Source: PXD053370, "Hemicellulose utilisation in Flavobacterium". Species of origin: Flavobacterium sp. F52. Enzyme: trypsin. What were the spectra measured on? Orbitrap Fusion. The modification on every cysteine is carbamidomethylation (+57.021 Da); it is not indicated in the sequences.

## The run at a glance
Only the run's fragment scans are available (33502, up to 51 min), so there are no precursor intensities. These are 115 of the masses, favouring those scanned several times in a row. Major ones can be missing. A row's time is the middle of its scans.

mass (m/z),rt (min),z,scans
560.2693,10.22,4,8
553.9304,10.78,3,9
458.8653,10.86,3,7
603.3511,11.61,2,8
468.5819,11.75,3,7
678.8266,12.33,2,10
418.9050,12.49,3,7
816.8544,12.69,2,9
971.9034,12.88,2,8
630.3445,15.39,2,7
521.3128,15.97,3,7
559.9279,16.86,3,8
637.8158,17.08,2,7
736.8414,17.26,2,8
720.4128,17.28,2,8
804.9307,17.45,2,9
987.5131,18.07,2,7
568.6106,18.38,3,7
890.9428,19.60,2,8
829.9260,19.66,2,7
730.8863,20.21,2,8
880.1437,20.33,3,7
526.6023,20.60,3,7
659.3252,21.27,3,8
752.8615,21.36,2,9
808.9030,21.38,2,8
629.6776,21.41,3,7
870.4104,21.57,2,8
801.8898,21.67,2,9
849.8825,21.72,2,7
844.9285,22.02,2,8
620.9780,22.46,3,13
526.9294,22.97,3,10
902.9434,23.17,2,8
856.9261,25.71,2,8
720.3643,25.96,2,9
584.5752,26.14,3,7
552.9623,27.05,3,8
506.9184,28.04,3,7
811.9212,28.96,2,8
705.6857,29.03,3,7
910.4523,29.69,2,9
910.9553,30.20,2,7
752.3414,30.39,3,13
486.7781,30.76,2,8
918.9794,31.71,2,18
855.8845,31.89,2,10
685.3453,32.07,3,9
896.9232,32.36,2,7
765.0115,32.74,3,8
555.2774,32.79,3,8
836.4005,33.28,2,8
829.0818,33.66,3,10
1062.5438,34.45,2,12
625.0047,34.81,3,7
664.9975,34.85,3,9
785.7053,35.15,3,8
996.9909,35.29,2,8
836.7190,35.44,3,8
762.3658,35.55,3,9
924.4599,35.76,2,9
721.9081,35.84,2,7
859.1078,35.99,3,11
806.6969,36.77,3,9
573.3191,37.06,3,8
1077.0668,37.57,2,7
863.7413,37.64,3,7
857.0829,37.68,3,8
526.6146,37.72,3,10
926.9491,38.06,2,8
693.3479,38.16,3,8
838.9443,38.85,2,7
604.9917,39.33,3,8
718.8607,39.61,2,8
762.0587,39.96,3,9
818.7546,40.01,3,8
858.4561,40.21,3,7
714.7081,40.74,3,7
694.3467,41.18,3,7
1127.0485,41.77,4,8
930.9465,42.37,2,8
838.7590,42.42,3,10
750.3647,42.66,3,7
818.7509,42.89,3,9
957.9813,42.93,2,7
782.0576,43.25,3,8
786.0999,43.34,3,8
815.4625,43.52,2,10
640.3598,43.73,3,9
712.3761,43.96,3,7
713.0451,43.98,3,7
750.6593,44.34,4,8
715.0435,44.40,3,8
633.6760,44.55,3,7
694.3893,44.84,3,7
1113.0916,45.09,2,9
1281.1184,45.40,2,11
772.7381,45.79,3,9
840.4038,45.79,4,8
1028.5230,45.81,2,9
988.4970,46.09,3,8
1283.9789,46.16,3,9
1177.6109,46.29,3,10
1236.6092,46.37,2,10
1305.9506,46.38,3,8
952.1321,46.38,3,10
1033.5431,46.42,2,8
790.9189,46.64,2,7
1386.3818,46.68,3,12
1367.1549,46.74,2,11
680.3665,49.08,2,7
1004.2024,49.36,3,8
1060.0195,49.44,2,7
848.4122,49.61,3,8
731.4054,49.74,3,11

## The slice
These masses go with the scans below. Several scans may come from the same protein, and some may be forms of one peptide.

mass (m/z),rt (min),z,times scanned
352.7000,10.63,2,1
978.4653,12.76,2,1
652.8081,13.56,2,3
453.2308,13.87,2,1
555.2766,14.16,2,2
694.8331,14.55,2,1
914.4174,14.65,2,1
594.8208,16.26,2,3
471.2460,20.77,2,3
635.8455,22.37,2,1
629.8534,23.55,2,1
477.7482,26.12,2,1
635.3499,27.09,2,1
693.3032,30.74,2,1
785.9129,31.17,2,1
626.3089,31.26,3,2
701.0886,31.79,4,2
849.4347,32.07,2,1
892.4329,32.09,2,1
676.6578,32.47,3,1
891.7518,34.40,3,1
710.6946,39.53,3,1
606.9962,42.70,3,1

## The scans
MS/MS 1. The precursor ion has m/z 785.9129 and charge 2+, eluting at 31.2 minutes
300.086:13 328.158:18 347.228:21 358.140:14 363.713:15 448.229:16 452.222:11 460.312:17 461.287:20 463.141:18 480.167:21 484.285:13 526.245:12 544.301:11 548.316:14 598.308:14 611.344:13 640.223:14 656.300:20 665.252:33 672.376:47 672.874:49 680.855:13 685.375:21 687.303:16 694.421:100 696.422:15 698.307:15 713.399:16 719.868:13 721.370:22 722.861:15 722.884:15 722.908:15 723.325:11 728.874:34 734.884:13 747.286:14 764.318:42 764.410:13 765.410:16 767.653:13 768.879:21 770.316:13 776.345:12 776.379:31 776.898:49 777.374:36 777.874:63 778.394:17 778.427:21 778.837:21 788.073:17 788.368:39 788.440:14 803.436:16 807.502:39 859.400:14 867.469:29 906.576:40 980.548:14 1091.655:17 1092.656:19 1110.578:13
Ions assigned: 300.086: b3-17; 347.228: y3; 461.287: internal LPIH; 463.141: b4-17; 480.167: b4; 484.285: y4; 548.316: internal PIHIS; 665.252: b6; 685.375: y12^2+; 694.421: y6; 747.286: b7-17; 764.318: b7; 776.898: parent-18^2+; 807.502: y7; 859.400: b8-18; 906.576: y8; 1091.655: y10; 1092.656: y10 isotope
Match: NSDYGQVLPIHISK
Confidence: 99%

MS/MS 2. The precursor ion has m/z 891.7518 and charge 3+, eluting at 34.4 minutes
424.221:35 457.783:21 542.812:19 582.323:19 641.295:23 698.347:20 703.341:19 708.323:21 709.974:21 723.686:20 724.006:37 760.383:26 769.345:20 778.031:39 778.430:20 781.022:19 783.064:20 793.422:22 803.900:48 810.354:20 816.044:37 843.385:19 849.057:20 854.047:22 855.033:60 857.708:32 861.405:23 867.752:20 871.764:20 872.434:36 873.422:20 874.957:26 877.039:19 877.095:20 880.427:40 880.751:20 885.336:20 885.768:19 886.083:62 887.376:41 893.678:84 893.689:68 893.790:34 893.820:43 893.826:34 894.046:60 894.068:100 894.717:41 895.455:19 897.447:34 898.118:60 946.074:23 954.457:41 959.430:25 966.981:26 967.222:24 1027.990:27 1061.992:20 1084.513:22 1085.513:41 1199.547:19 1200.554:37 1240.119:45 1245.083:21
Ions assigned: 760.383: y12^2+; 803.900: y13^2+; 816.044: y19^3+; 872.434: y14^2+; 886.083: parent-17^3+; 1084.513: y17^2+; 1199.547: b19^2+
Match: INDYNFYHSIQNRPEMVFEEK
Confidence: 90%

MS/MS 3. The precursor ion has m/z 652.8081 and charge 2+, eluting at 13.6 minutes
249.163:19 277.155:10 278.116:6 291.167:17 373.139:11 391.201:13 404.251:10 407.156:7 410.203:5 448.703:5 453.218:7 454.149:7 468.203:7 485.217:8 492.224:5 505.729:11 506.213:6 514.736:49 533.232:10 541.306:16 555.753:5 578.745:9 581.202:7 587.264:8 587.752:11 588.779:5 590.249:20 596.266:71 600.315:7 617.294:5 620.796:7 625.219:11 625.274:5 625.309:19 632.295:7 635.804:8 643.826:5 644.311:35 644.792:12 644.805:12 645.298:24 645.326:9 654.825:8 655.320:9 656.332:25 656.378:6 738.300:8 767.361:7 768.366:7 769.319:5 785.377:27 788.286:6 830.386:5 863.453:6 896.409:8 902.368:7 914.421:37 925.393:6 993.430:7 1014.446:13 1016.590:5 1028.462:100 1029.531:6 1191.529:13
Ions assigned: 249.163: a2; 277.155: b2; 278.116: internal YN; 291.167: y3; 391.201: b3; 404.251: y4; 407.156: internal YNE; 448.703: y8-18^2+; 505.729: y9-18^2+; 514.736: y9^2+; 541.306: y5; 587.264: y10-18^2+; 587.752: y10-17^2+; 596.266: y10^2+; 656.332: y6; 767.361: y7-18; 785.377: y7; 896.409: y8-18; 914.421: y8; 1014.446: b8; 1028.462: y9; 1191.529: y10
Match: IYNEEDHISGK
Confidence: 99%

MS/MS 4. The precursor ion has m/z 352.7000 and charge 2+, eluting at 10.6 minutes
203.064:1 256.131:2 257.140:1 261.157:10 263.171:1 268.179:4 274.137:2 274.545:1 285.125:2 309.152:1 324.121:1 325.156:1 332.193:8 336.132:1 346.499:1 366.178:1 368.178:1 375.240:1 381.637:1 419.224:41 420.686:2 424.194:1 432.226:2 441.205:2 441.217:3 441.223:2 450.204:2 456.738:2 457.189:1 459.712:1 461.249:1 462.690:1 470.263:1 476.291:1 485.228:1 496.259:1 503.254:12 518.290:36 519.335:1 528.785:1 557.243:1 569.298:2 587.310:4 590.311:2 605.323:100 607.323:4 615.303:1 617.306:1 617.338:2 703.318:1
Ions assigned: 261.157: y3; 274.137: internal SVS; 332.193: y4; 419.224: y5; 518.290: y6; 587.310: y7-18; 605.323: y7
Match: VSVSAGGK
Confidence: 99%

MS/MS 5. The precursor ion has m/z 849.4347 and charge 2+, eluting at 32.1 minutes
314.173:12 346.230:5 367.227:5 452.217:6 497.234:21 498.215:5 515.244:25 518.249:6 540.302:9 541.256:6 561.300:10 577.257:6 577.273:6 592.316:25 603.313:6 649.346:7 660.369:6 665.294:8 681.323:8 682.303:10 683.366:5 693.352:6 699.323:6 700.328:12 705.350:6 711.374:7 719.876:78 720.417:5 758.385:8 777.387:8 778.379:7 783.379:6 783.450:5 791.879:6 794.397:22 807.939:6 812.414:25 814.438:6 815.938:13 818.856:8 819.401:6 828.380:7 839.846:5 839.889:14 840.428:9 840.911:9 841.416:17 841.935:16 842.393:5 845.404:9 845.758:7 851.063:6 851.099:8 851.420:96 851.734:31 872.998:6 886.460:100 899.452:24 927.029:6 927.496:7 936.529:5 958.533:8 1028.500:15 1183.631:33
Ions assigned: 314.173: b3; 497.234: b5-18; 498.215: b5-17; 515.244: b5; 561.300: y5; 592.316: y11^2+; 649.346: y12^2+; 660.369: y6; 681.323: b7-18; 682.303: b7-17; 699.323: b7; 794.397: b8-18; 812.414: b8; 840.428: parent-18^2+; 840.911: parent-17^2+; 841.416: parent-17^2+ isotope; 886.460: y8; 1183.631: y11
Match: ALESNPSLPEVDASIR
Confidence: 90%

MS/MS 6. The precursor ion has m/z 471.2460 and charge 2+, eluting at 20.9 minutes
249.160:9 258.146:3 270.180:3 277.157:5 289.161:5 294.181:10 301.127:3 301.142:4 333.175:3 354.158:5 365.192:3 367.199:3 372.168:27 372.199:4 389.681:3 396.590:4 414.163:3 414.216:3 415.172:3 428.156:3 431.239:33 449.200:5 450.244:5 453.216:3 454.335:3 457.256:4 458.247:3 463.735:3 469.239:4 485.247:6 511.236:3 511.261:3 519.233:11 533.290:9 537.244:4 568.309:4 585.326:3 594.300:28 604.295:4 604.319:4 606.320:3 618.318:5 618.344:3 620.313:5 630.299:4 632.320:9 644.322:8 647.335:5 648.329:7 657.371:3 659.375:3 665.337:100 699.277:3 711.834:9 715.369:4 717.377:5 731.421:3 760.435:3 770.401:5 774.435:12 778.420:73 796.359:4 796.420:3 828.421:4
Ions assigned: 249.160: a2; 277.157: b2; 294.181: y2; 301.127: internal YH; 333.175: y5^2+; 372.168: internal AYH; 414.216: y3-17; 431.239: y3; 485.247: internal LAYH; 511.261: b4; 519.233: internal AYHF; 594.300: y4; 630.299: b5-18; 665.337: y5; 778.420: y6
Match: YLAYHFK
Confidence: 99%

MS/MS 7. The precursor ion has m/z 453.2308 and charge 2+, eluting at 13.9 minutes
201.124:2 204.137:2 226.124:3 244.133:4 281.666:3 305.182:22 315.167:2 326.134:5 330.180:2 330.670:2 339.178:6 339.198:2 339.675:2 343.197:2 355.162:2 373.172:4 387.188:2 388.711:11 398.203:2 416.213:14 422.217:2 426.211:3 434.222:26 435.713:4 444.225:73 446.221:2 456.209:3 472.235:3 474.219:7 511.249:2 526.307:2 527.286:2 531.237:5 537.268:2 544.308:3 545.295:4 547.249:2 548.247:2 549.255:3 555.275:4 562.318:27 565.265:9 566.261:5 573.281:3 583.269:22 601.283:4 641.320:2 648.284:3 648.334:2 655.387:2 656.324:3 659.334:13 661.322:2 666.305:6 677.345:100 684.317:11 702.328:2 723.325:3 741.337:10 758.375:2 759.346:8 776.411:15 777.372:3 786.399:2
Ions assigned: 201.124: a2; 204.137: y2; 281.666: y5^2+; 305.182: y3; 326.134: b3-18; 339.178: y6^2+; 343.197: internal VDK; 355.162: internal DKE-18; 373.172: internal DKE; 388.711: y7^2+; 416.213: y4-18; 434.222: y4; 444.225: parent-18^2+; 472.235: b4; 474.219: internal DKET; 544.308: y5-18; 545.295: y5-17; 562.318: y5; 583.269: b5-18; 601.283: b5; 659.334: y6-18; 677.345: y6; 684.317: b6-18; 702.328: b6; 741.337: b7-18; 759.346: b7; 776.411: y7
Match: EVDKETGK
Confidence: 99%

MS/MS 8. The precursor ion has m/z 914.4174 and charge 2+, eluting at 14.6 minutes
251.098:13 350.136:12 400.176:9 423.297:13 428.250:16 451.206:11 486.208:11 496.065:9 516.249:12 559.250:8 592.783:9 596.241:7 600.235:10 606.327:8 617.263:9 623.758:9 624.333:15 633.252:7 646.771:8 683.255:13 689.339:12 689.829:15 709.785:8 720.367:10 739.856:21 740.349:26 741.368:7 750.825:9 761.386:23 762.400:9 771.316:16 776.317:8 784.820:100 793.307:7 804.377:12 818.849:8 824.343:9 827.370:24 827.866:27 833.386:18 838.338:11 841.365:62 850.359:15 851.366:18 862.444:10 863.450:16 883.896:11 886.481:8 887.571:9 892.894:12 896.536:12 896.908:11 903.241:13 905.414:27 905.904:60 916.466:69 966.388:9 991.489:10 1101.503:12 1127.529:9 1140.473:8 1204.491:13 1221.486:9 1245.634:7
Ions assigned: 350.136: b3; 596.241: b5-18; 606.327: y5-18; 624.333: y5; 683.255: b6-18; 689.339: y11^2+; 739.856: y12^2+; 761.386: y6; 776.317: b13-17^2+; 784.820: b13^2+; 804.377: y13^2+; 838.338: b7; 841.365: b14^2+; 862.444: y7; 905.414: parent-18^2+; 905.904: parent-17^2+; 966.388: b8; 1204.491: b10
Match: YGETYSHQTHSYNIK
Confidence: 99%

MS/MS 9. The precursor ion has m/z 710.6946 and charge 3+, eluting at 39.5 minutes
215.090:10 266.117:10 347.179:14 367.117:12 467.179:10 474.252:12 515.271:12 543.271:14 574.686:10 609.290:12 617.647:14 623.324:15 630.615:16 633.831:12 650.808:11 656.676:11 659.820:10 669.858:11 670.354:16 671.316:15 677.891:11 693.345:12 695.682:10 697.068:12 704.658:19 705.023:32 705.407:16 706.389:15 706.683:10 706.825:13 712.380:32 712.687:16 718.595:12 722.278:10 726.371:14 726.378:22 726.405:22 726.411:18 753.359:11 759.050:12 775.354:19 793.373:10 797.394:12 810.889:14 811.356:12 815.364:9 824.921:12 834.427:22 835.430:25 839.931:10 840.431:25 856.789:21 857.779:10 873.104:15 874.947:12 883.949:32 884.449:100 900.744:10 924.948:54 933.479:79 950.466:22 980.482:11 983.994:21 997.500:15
Ions assigned: 467.179: internal YESS; 705.023: parent-17^3+; 775.354: b7-18; 793.373: b7; 834.427: y7; 840.431: y14^2+; 874.947: y15-18^2+; 883.949: y15^2+; 933.479: y16^2+; 983.994: y17^2+; 997.500: y8
Match: YTVSNDLINLYESSDLRK
Confidence: 90%

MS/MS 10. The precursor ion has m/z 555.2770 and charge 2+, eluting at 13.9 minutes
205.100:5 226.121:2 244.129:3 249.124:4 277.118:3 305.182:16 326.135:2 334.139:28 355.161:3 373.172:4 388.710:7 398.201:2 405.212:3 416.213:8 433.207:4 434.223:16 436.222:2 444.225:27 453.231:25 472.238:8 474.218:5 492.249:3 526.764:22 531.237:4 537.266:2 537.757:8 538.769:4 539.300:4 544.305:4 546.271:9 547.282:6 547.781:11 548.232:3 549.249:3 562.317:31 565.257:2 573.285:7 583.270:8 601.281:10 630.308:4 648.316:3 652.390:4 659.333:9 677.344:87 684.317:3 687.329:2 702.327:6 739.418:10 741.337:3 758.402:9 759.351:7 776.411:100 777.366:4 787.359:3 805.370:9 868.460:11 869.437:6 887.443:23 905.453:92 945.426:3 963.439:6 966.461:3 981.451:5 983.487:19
Relative to scan 7, the neutral mass is about 204.09 Da heavier. The peaks in common include scan 7's y3, y4, y5, y6, y7 and y7^2+. Moved by the same mass: scan 7's b5 to 805.370 (b7 here), b7 to 963.439 (b9 here).
Ions assigned: 244.129: internal DK; 249.124: internal FE-28; 277.118: internal FE; 305.182: y3; 334.139: b3; 355.161: internal DKE-18; 373.172: internal DKE; 388.710: y7^2+; 405.212: a4; 416.213: y4-18; 433.207: b4; 434.223: y4; 444.225: y8-18^2+; 453.231: y8^2+; 472.238: internal EVDK; 474.218: internal DKET; 526.764: y9^2+; 544.305: y5-18; 546.271: parent-18^2+; 548.232: b5; 562.317: y5; 659.333: y6-18; 677.344: y6; 758.402: y7-18; 776.411: y7; 787.359: b7-18; 805.370: b7; 887.443: y8-18; 905.453: y8; 945.426: b9-18; 963.439: b9
Match: GFEVDKETGK
Confidence: 99%

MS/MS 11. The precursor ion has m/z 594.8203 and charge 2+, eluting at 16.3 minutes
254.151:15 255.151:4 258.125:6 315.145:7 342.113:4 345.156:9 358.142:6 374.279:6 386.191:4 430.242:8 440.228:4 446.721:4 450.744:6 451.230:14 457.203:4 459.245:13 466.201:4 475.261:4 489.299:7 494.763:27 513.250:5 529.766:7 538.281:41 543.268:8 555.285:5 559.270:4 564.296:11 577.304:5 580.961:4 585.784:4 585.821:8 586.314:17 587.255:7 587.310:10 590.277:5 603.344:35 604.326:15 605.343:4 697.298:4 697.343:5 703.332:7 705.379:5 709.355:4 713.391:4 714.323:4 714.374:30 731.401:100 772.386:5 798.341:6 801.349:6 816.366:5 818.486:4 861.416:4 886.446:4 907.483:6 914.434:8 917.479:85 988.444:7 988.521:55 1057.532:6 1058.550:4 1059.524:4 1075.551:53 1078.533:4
Ions assigned: 254.151: b3-18; 258.125: internal AW; 315.145: internal WQ; 345.156: internal SAW; 374.279: y3; 440.228: b4-18; 457.203: internal QNDV; 459.245: y7^2+; 489.299: y4; 494.763: y8^2+; 513.250: b9-17^2+; 529.766: y9-17^2+; 538.281: y9^2+; 585.821: parent-18^2+; 586.314: parent-17^2+; 603.344: y5; 713.391: y6-18; 714.374: y6-17; 731.401: y6; 798.341: b7-17; 914.434: b8; 917.479: y7; 988.521: y8; 1057.532: y9-18; 1075.551: y9
Match: LSAWQNDVKK
Confidence: 99%

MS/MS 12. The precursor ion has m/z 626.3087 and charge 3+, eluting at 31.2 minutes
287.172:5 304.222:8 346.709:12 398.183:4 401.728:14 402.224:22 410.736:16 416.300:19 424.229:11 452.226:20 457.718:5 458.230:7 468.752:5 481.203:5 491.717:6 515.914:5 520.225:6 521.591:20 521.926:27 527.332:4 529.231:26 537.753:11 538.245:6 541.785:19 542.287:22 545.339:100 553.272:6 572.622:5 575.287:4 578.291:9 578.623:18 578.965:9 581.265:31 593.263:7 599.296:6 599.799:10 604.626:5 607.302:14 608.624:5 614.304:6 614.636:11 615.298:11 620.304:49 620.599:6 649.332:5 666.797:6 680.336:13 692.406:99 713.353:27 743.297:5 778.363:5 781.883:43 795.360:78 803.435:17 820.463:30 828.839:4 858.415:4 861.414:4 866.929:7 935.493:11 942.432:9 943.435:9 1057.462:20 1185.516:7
Ions assigned: 346.709: y5^2+; 398.183: b8^2+; 401.728: y6-18^2+; 402.224: y6-17^2+; 410.736: y6^2+; 416.300: y3; 424.229: a5; 452.226: b5; 481.203: internal HEVD; 520.225: b10-18^2+; 527.332: y4-18; 529.231: b10^2+; 541.785: y8^2+; 542.287: y8^2+ isotope; 545.339: y4; 553.272: a6; 578.291: y14^3+; 578.623: y14^3+ isotope; 581.265: b6; 593.263: b11^2+; 599.296: y9^2+; 607.302: y15^3+; 620.304: parent-18^3+; 666.797: b12^2+; 680.336: b7; 692.406: y5; 713.353: y11^2+; 781.883: y12^2+; 795.360: b8; 803.435: y6-17; 820.463: y6; 858.415: y14-17^2+; 866.929: y14^2+; 935.493: y7; 942.432: b9; 943.435: b9 isotope; 1057.462: b10; 1185.516: b11
Match: GSGLHEVDFDQFEIKR
Confidence: 99%

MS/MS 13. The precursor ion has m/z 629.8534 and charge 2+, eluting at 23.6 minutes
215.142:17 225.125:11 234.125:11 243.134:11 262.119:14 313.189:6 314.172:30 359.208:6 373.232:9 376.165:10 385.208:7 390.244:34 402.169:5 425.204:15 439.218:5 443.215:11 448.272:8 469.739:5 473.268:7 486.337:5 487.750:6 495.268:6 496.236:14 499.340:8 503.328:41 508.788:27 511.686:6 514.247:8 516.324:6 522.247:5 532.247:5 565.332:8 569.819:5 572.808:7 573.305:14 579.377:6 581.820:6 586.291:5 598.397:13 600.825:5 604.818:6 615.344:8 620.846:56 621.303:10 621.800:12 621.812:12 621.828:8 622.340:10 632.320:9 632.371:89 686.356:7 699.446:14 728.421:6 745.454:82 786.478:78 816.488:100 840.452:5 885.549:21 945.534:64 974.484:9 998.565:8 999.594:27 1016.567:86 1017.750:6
Ions assigned: 215.142: a2; 225.125: b2-18; 243.134: b2; 314.172: b3; 373.232: y6^2+; 385.208: internal IAEA; 390.244: y3; 425.204: b4-18; 443.215: b4; 473.268: y8^2+; 496.236: b5-18; 503.328: y4; 508.788: y9^2+; 514.247: b5; 565.332: y10^2+; 615.344: y5-17; 620.846: parent-18^2+; 632.371: y5; 728.421: y6-17; 745.454: y6; 816.488: y7; 945.534: y8; 998.565: y9-18; 1016.567: y9
Match: EIAEALEISKR
Confidence: 99%

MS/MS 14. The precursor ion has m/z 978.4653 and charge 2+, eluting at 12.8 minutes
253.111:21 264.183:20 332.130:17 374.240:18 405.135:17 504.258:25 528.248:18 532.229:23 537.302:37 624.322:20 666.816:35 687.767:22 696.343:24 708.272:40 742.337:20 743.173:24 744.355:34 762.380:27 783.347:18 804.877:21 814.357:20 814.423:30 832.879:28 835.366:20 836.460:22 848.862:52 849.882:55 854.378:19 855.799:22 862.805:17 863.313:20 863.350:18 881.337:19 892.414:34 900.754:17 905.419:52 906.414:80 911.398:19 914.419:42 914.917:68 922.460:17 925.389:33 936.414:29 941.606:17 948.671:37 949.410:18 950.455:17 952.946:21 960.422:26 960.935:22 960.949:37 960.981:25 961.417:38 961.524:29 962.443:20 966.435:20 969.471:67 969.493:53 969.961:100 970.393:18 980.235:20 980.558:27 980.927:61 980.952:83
Relative to scan 8, the neutral mass is about 128.10 Da heavier. Shifted by that mass, divided by the ion's charge: that scan's b7 to 966.435 (b8 here), b13^2+ to 848.862 (b14^2+ here), b14^2+ to 905.419 (b15^2+ here).
Ions assigned: 374.240: y3; 537.302: y4; 742.337: b6; 744.355: y6-17; 783.347: b13-17^2+; 832.879: y14^2+; 848.862: b14^2+; 905.419: b15^2+; 914.419: y15^2+; 914.917: y15^2+ isotope; 949.410: b8-17; 966.435: b8; 969.471: parent-18^2+; 969.961: parent-17^2+
Match: KYGETYSHQTHSYNIK
Confidence: 99%

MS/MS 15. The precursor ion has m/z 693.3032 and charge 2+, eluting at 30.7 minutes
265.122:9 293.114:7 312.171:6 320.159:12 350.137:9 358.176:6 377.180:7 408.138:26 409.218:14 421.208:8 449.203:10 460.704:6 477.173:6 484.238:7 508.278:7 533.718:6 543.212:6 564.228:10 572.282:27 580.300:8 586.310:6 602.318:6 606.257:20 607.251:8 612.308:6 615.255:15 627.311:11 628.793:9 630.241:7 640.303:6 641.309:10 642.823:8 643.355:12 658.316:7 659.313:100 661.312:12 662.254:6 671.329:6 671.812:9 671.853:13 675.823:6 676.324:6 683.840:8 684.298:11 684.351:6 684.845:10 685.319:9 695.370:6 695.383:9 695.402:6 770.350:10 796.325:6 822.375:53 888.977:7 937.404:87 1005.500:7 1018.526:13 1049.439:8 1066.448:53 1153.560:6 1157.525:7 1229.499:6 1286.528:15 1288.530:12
Ions assigned: 293.114: internal YE; 320.159: b3; 408.138: internal YED; 409.218: y3; 421.208: a4; 449.203: b4; 533.718: y8^2+; 564.228: b5; 572.282: y4; 606.257: y9-18^2+; 615.255: y9^2+; 641.309: y5-18; 659.313: y5; 684.298: parent-18^2+; 796.325: b7-18; 822.375: y6; 937.404: y7; 1066.448: y8; 1229.499: y9; 1286.528: y10
Match: VGYEDYSYFSR
Confidence: 99%

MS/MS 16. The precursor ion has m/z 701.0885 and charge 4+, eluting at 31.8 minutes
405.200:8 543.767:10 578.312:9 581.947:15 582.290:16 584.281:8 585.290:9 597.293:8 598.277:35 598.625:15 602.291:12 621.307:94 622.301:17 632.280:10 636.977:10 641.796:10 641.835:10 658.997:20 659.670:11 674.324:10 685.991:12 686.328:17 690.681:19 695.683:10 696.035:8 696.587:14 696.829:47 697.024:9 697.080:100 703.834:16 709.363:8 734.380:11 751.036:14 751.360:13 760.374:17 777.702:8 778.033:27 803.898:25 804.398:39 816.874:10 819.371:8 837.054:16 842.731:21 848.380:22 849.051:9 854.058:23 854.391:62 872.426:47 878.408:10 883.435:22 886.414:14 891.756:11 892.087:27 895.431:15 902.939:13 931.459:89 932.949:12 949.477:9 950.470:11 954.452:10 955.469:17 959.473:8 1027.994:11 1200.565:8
Relative to scan 2, this peptide measures about 128.09 Da heavier. The peaks in common include that scan's y12^2+, y13^2+ and y14^2+.
Ions assigned: 405.200: y3; 581.947: y14^3+; 598.277: b9^2+; 598.625: b14^3+; 641.796: b10^2+; 696.587: parent-18^4+; 696.829: parent-17^4+; 697.080: parent-17^4+ isotope; 703.834: y11^2+; 760.374: y12^2+; 777.702: y18^3+; 803.898: y13^2+; 804.398: y13^2+ isotope; 842.731: b20^3+; 854.058: y20^3+; 854.391: y20^3+ isotope; 872.426: y14^2+; 878.408: b7-17; 891.756: y21^3+; 892.087: y21^3+ isotope; 895.431: b7
Match: KINDYNFYHSIQNRPEMVFEEK
Confidence: 99%

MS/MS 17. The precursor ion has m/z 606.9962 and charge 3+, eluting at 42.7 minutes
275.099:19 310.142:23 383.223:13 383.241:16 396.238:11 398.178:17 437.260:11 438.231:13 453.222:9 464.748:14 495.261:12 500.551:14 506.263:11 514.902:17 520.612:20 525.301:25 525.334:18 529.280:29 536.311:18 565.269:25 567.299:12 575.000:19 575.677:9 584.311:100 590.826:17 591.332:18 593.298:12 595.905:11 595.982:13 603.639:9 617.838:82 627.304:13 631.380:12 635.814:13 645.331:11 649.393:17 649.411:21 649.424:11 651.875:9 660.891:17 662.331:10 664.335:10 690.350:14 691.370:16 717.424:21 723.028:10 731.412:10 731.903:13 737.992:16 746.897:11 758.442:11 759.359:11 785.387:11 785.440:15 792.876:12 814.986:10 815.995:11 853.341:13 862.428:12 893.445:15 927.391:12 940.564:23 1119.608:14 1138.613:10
Ions assigned: no ion series assigned
Match: no confident match

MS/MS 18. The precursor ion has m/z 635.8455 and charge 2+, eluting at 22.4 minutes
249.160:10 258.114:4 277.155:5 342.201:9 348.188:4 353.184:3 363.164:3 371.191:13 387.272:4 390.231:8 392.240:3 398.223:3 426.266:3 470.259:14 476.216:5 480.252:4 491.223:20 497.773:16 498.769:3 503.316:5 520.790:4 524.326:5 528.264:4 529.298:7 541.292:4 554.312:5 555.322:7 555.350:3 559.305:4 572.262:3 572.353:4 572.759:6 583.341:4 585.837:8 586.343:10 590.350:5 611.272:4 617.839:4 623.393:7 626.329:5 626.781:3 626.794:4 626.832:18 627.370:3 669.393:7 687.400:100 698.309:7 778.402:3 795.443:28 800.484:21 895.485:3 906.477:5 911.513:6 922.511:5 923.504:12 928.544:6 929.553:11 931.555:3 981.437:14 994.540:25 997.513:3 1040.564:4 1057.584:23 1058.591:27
Ions assigned: 249.160: a2; 277.155: b2; 348.188: b3; 387.272: y3; 398.223: y7^2+; 497.773: y9^2+; 524.326: y4; 554.312: y10^2+; 623.393: y5; 626.832: parent-18^2+; 795.443: y7; 906.477: y8-17; 923.504: y8; 994.540: y9; 997.513: b9
Match: YLAQGDVHLVR
Confidence: 99%
Looks chimeric with: VIEQIPSIKDK (2+), giving 342.201: b3; 390.231: y3; 470.259: b4; 503.316: y4; 583.341: b5; 590.350: y5; 687.400: y6; 800.484: y7; 928.544: y8; 1057.584: y9

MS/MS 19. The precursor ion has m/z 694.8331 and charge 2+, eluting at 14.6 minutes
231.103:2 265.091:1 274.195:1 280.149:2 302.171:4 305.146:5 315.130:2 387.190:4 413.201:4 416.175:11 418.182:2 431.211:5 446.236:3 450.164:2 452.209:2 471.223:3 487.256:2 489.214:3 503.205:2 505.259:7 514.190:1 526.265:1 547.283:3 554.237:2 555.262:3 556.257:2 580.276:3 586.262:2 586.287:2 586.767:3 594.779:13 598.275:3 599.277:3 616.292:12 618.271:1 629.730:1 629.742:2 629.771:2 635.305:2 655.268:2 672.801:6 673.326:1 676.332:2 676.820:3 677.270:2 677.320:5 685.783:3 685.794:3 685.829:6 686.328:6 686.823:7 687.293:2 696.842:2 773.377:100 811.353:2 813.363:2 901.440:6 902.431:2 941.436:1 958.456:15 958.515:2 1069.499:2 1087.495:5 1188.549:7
Ions assigned: 302.171: b3; 315.130: internal EGQ; 387.190: y7^2+; 413.201: b4-18; 416.175: internal TEGQ; 431.211: b4; 446.236: y4; 471.223: y9-17^2+; 547.283: y5; 586.262: y11-17^2+; 586.767: y11-17^2+ isotope; 594.779: y11^2+; 598.275: b6-18; 616.292: b6; 676.332: y6; 685.829: parent-18^2+; 686.328: parent-17^2+; 773.377: y7; 901.440: y8; 941.436: y9-17; 958.456: y9; 1069.499: y10-18; 1087.495: y10; 1188.549: y11
Match: SITEGQPETAAER
Confidence: 99%

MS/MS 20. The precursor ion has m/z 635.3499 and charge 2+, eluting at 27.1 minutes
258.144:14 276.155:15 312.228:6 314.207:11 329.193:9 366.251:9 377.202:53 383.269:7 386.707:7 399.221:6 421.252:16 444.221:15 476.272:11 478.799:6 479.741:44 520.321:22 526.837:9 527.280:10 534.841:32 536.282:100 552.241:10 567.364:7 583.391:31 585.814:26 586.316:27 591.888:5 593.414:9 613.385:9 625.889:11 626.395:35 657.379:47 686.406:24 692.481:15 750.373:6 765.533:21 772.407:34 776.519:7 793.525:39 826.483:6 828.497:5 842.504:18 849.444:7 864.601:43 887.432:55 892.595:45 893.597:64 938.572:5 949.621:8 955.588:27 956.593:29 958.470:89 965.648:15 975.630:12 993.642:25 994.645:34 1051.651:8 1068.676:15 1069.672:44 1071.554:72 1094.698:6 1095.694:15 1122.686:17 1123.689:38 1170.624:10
Ions assigned: 312.228: b3; 329.193: y5^2+; 383.269: b4; 386.707: y6^2+; 399.221: internal VLAD; 421.252: y3; 444.221: y7^2+; 479.741: y8^2+; 520.321: y4; 527.280: y9-18^2+; 536.282: y9^2+; 585.814: y10^2+; 586.316: y10^2+ isotope; 657.379: y5; 750.373: b7; 772.407: y6; 849.444: b8; 887.432: y7; 958.470: y8; 1071.554: y9; 1170.624: y10
Match: VVLADDHVFVR
Confidence: 99%
Looks chimeric with: SIIIRPIVTEK (2+), giving 276.155: y2; 314.207: b3; 377.202: y3; 476.272: y4; 583.391: b5; 686.406: y6; 793.525: b7; 842.504: y7; 892.595: b8; 955.588: y8; 993.642: b9; 1068.676: y9; 1122.686: b10

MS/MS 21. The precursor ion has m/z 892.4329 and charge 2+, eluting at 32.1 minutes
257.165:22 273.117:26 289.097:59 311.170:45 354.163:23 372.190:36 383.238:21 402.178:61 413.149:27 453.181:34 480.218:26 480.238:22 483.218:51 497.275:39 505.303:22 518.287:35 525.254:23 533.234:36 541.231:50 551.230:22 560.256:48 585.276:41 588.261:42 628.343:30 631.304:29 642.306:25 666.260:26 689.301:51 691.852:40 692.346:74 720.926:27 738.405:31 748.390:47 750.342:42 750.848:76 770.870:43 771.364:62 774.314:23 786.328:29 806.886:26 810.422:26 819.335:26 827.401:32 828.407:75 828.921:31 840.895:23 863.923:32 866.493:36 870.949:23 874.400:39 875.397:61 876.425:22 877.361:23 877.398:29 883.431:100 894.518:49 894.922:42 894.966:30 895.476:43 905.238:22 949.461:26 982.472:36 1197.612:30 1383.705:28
Ions assigned: 289.097: b3; 372.190: internal ENK; 402.178: b4; 588.261: b5; 691.852: y11^2+; 738.405: y6; 748.390: y12^2+; 786.328: b7-18; 828.407: y13^2+; 863.923: y14^2+; 866.493: y7; 883.431: parent-18^2+
Match: GACIWSENKLETFTK
Confidence: 99%

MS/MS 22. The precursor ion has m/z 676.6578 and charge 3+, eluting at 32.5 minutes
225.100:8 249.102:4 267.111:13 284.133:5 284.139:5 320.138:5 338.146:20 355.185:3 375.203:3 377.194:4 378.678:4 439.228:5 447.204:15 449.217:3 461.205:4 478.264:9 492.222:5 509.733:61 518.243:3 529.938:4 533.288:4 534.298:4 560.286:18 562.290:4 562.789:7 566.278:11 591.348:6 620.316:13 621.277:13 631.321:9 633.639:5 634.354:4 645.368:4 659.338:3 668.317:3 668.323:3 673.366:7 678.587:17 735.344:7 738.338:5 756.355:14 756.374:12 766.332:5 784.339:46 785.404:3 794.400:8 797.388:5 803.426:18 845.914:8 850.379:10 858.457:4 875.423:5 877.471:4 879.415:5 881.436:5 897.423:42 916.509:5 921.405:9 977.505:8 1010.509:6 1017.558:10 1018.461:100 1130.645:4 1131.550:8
Ions assigned: 267.111: b2; 284.139: internal PW; 320.138: b3-18; 338.146: b3; 377.194: y3; 447.204: internal PWY; 449.217: b7^2+; 461.205: y8^2+; 492.222: y4; 509.733: y9^2+; 518.243: internal APWY; 560.286: internal PWYI; 566.278: y10^2+; 620.316: y5; 621.277: b5; 633.639: y16^3+; 673.366: internal PWYII; 735.344: y6; 766.332: b6-18; 784.339: b6; 797.388: y13^2+; 845.914: y14^2+; 850.379: y7; 879.415: b7-18; 881.436: y15^2+; 897.423: b7; 921.405: y8; 1010.509: b8; 1018.461: y9; 1131.550: y10
Match: EHAPWYIIPADDKDMAR
Confidence: 99%

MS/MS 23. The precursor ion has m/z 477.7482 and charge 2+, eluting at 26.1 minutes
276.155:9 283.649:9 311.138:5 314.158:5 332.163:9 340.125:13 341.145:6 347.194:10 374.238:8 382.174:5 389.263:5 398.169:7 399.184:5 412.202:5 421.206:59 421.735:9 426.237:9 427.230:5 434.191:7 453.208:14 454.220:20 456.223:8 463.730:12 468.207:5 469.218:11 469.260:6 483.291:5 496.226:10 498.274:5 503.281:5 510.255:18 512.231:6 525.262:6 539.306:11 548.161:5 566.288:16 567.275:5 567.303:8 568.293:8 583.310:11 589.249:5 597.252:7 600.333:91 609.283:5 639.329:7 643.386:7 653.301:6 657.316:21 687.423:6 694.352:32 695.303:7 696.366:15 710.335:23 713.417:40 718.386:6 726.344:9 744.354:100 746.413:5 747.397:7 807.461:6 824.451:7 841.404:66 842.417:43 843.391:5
Ions assigned: 276.155: y2; 347.194: y3; 382.174: internal FYA; 398.169: internal SFY; 412.202: y7-18^2+; 421.206: y7^2+; 427.230: b4-18; 510.255: y4; 657.316: y5; 695.303: internal PSFYAE; 726.344: y6-18; 744.354: y6; 841.404: y7
Match: LPSFYAEK
Confidence: 99%

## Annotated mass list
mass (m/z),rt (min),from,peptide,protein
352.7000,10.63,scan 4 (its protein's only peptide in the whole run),VSVSAGGK,DUF2807 domain containing protein (A0A444W2H2) (rests on one peptide)
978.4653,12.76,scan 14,KYGETYSHQTHSYNIK,AraC-type DNA-binding protein (A0ABY0M7A3)
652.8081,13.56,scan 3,IYNEEDHISGK,-
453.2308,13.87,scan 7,EVDKETGK,Protein involved in gliding motility GldM (A0AAC9CZD7)
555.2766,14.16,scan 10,GFEVDKETGK,Protein involved in gliding motility GldM (A0AAC9CZD7)
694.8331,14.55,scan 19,SITEGQPETAAER,-
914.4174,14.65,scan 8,YGETYSHQTHSYNIK,AraC-type DNA-binding protein (A0ABY0M7A3)
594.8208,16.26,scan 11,LSAWQNDVKK,Protein involved in gliding motility GldM (A0AAC9CZD7)
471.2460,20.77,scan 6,YLAYHFK,Protein involved in gliding motility GldM (A0AAC9CZD7)
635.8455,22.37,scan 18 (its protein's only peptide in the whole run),YLAQGDVHLVR,Glycerol-3-phosphate dehydrogenase (A0ABY0LWM0) (rests on one peptide)
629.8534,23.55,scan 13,EIAEALEISKR,Transcriptional regulatory protein DegU (A0AAC9D3K3)
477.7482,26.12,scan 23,LPSFYAEK,AraC-type DNA-binding protein (A0ABY0M7A3)
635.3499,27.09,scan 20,VVLADDHVFVR,Transcriptional regulatory protein DegU (A0AAC9D3K3)
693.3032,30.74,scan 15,VGYEDYSYFSR,AraC-type DNA-binding protein (A0ABY0M7A3)
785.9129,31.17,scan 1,NSDYGQVLPIHISK,-
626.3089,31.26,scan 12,GSGLHEVDFDQFEIKR,AraC-type DNA-binding protein (A0ABY0M7A3)
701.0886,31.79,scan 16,KINDYNFYHSIQNRPEMVFEEK,AraC-type DNA-binding protein (A0ABY0M7A3)
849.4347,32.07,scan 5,ALESNPSLPEVDASIR,-
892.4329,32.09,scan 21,GACIWSENKLETFTK,-
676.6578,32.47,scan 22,EHAPWYIIPADDKDMAR,-
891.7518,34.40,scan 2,INDYNFYHSIQNRPEMVFEEK,AraC-type DNA-binding protein (A0ABY0M7A3)
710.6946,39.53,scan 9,YTVSNDLINLYESSDLRK,-
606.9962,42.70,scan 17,unknown,-

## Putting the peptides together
- Scans 2, 8, 12, 14, 15, 16 and 23: 7 peptides of AraC-type DNA-binding protein (SAMN02927916_0156, A0ABY0M7A3, Flavobacterium anhuiense). These scans cover residues 53-68, 108-129, 170-185, 202-209 and 259-269 of its 287 residues.
- Scans 6, 7, 10 and 11: 4 peptides of Protein involved in gliding motility GldM (BB050_00767, A0AAC9CZD7, Flavobacterium anhuiense). These scans cover residues 103-112, 187-193 and 204-213 of its 513 residues.
- Scans 13 and 20: 2 peptides of Transcriptional regulatory protein DegU (degU_2, A0AAC9D3K3, Flavobacterium anhuiense). These scans cover residues 7-17 and 178-188 of its 219 residues.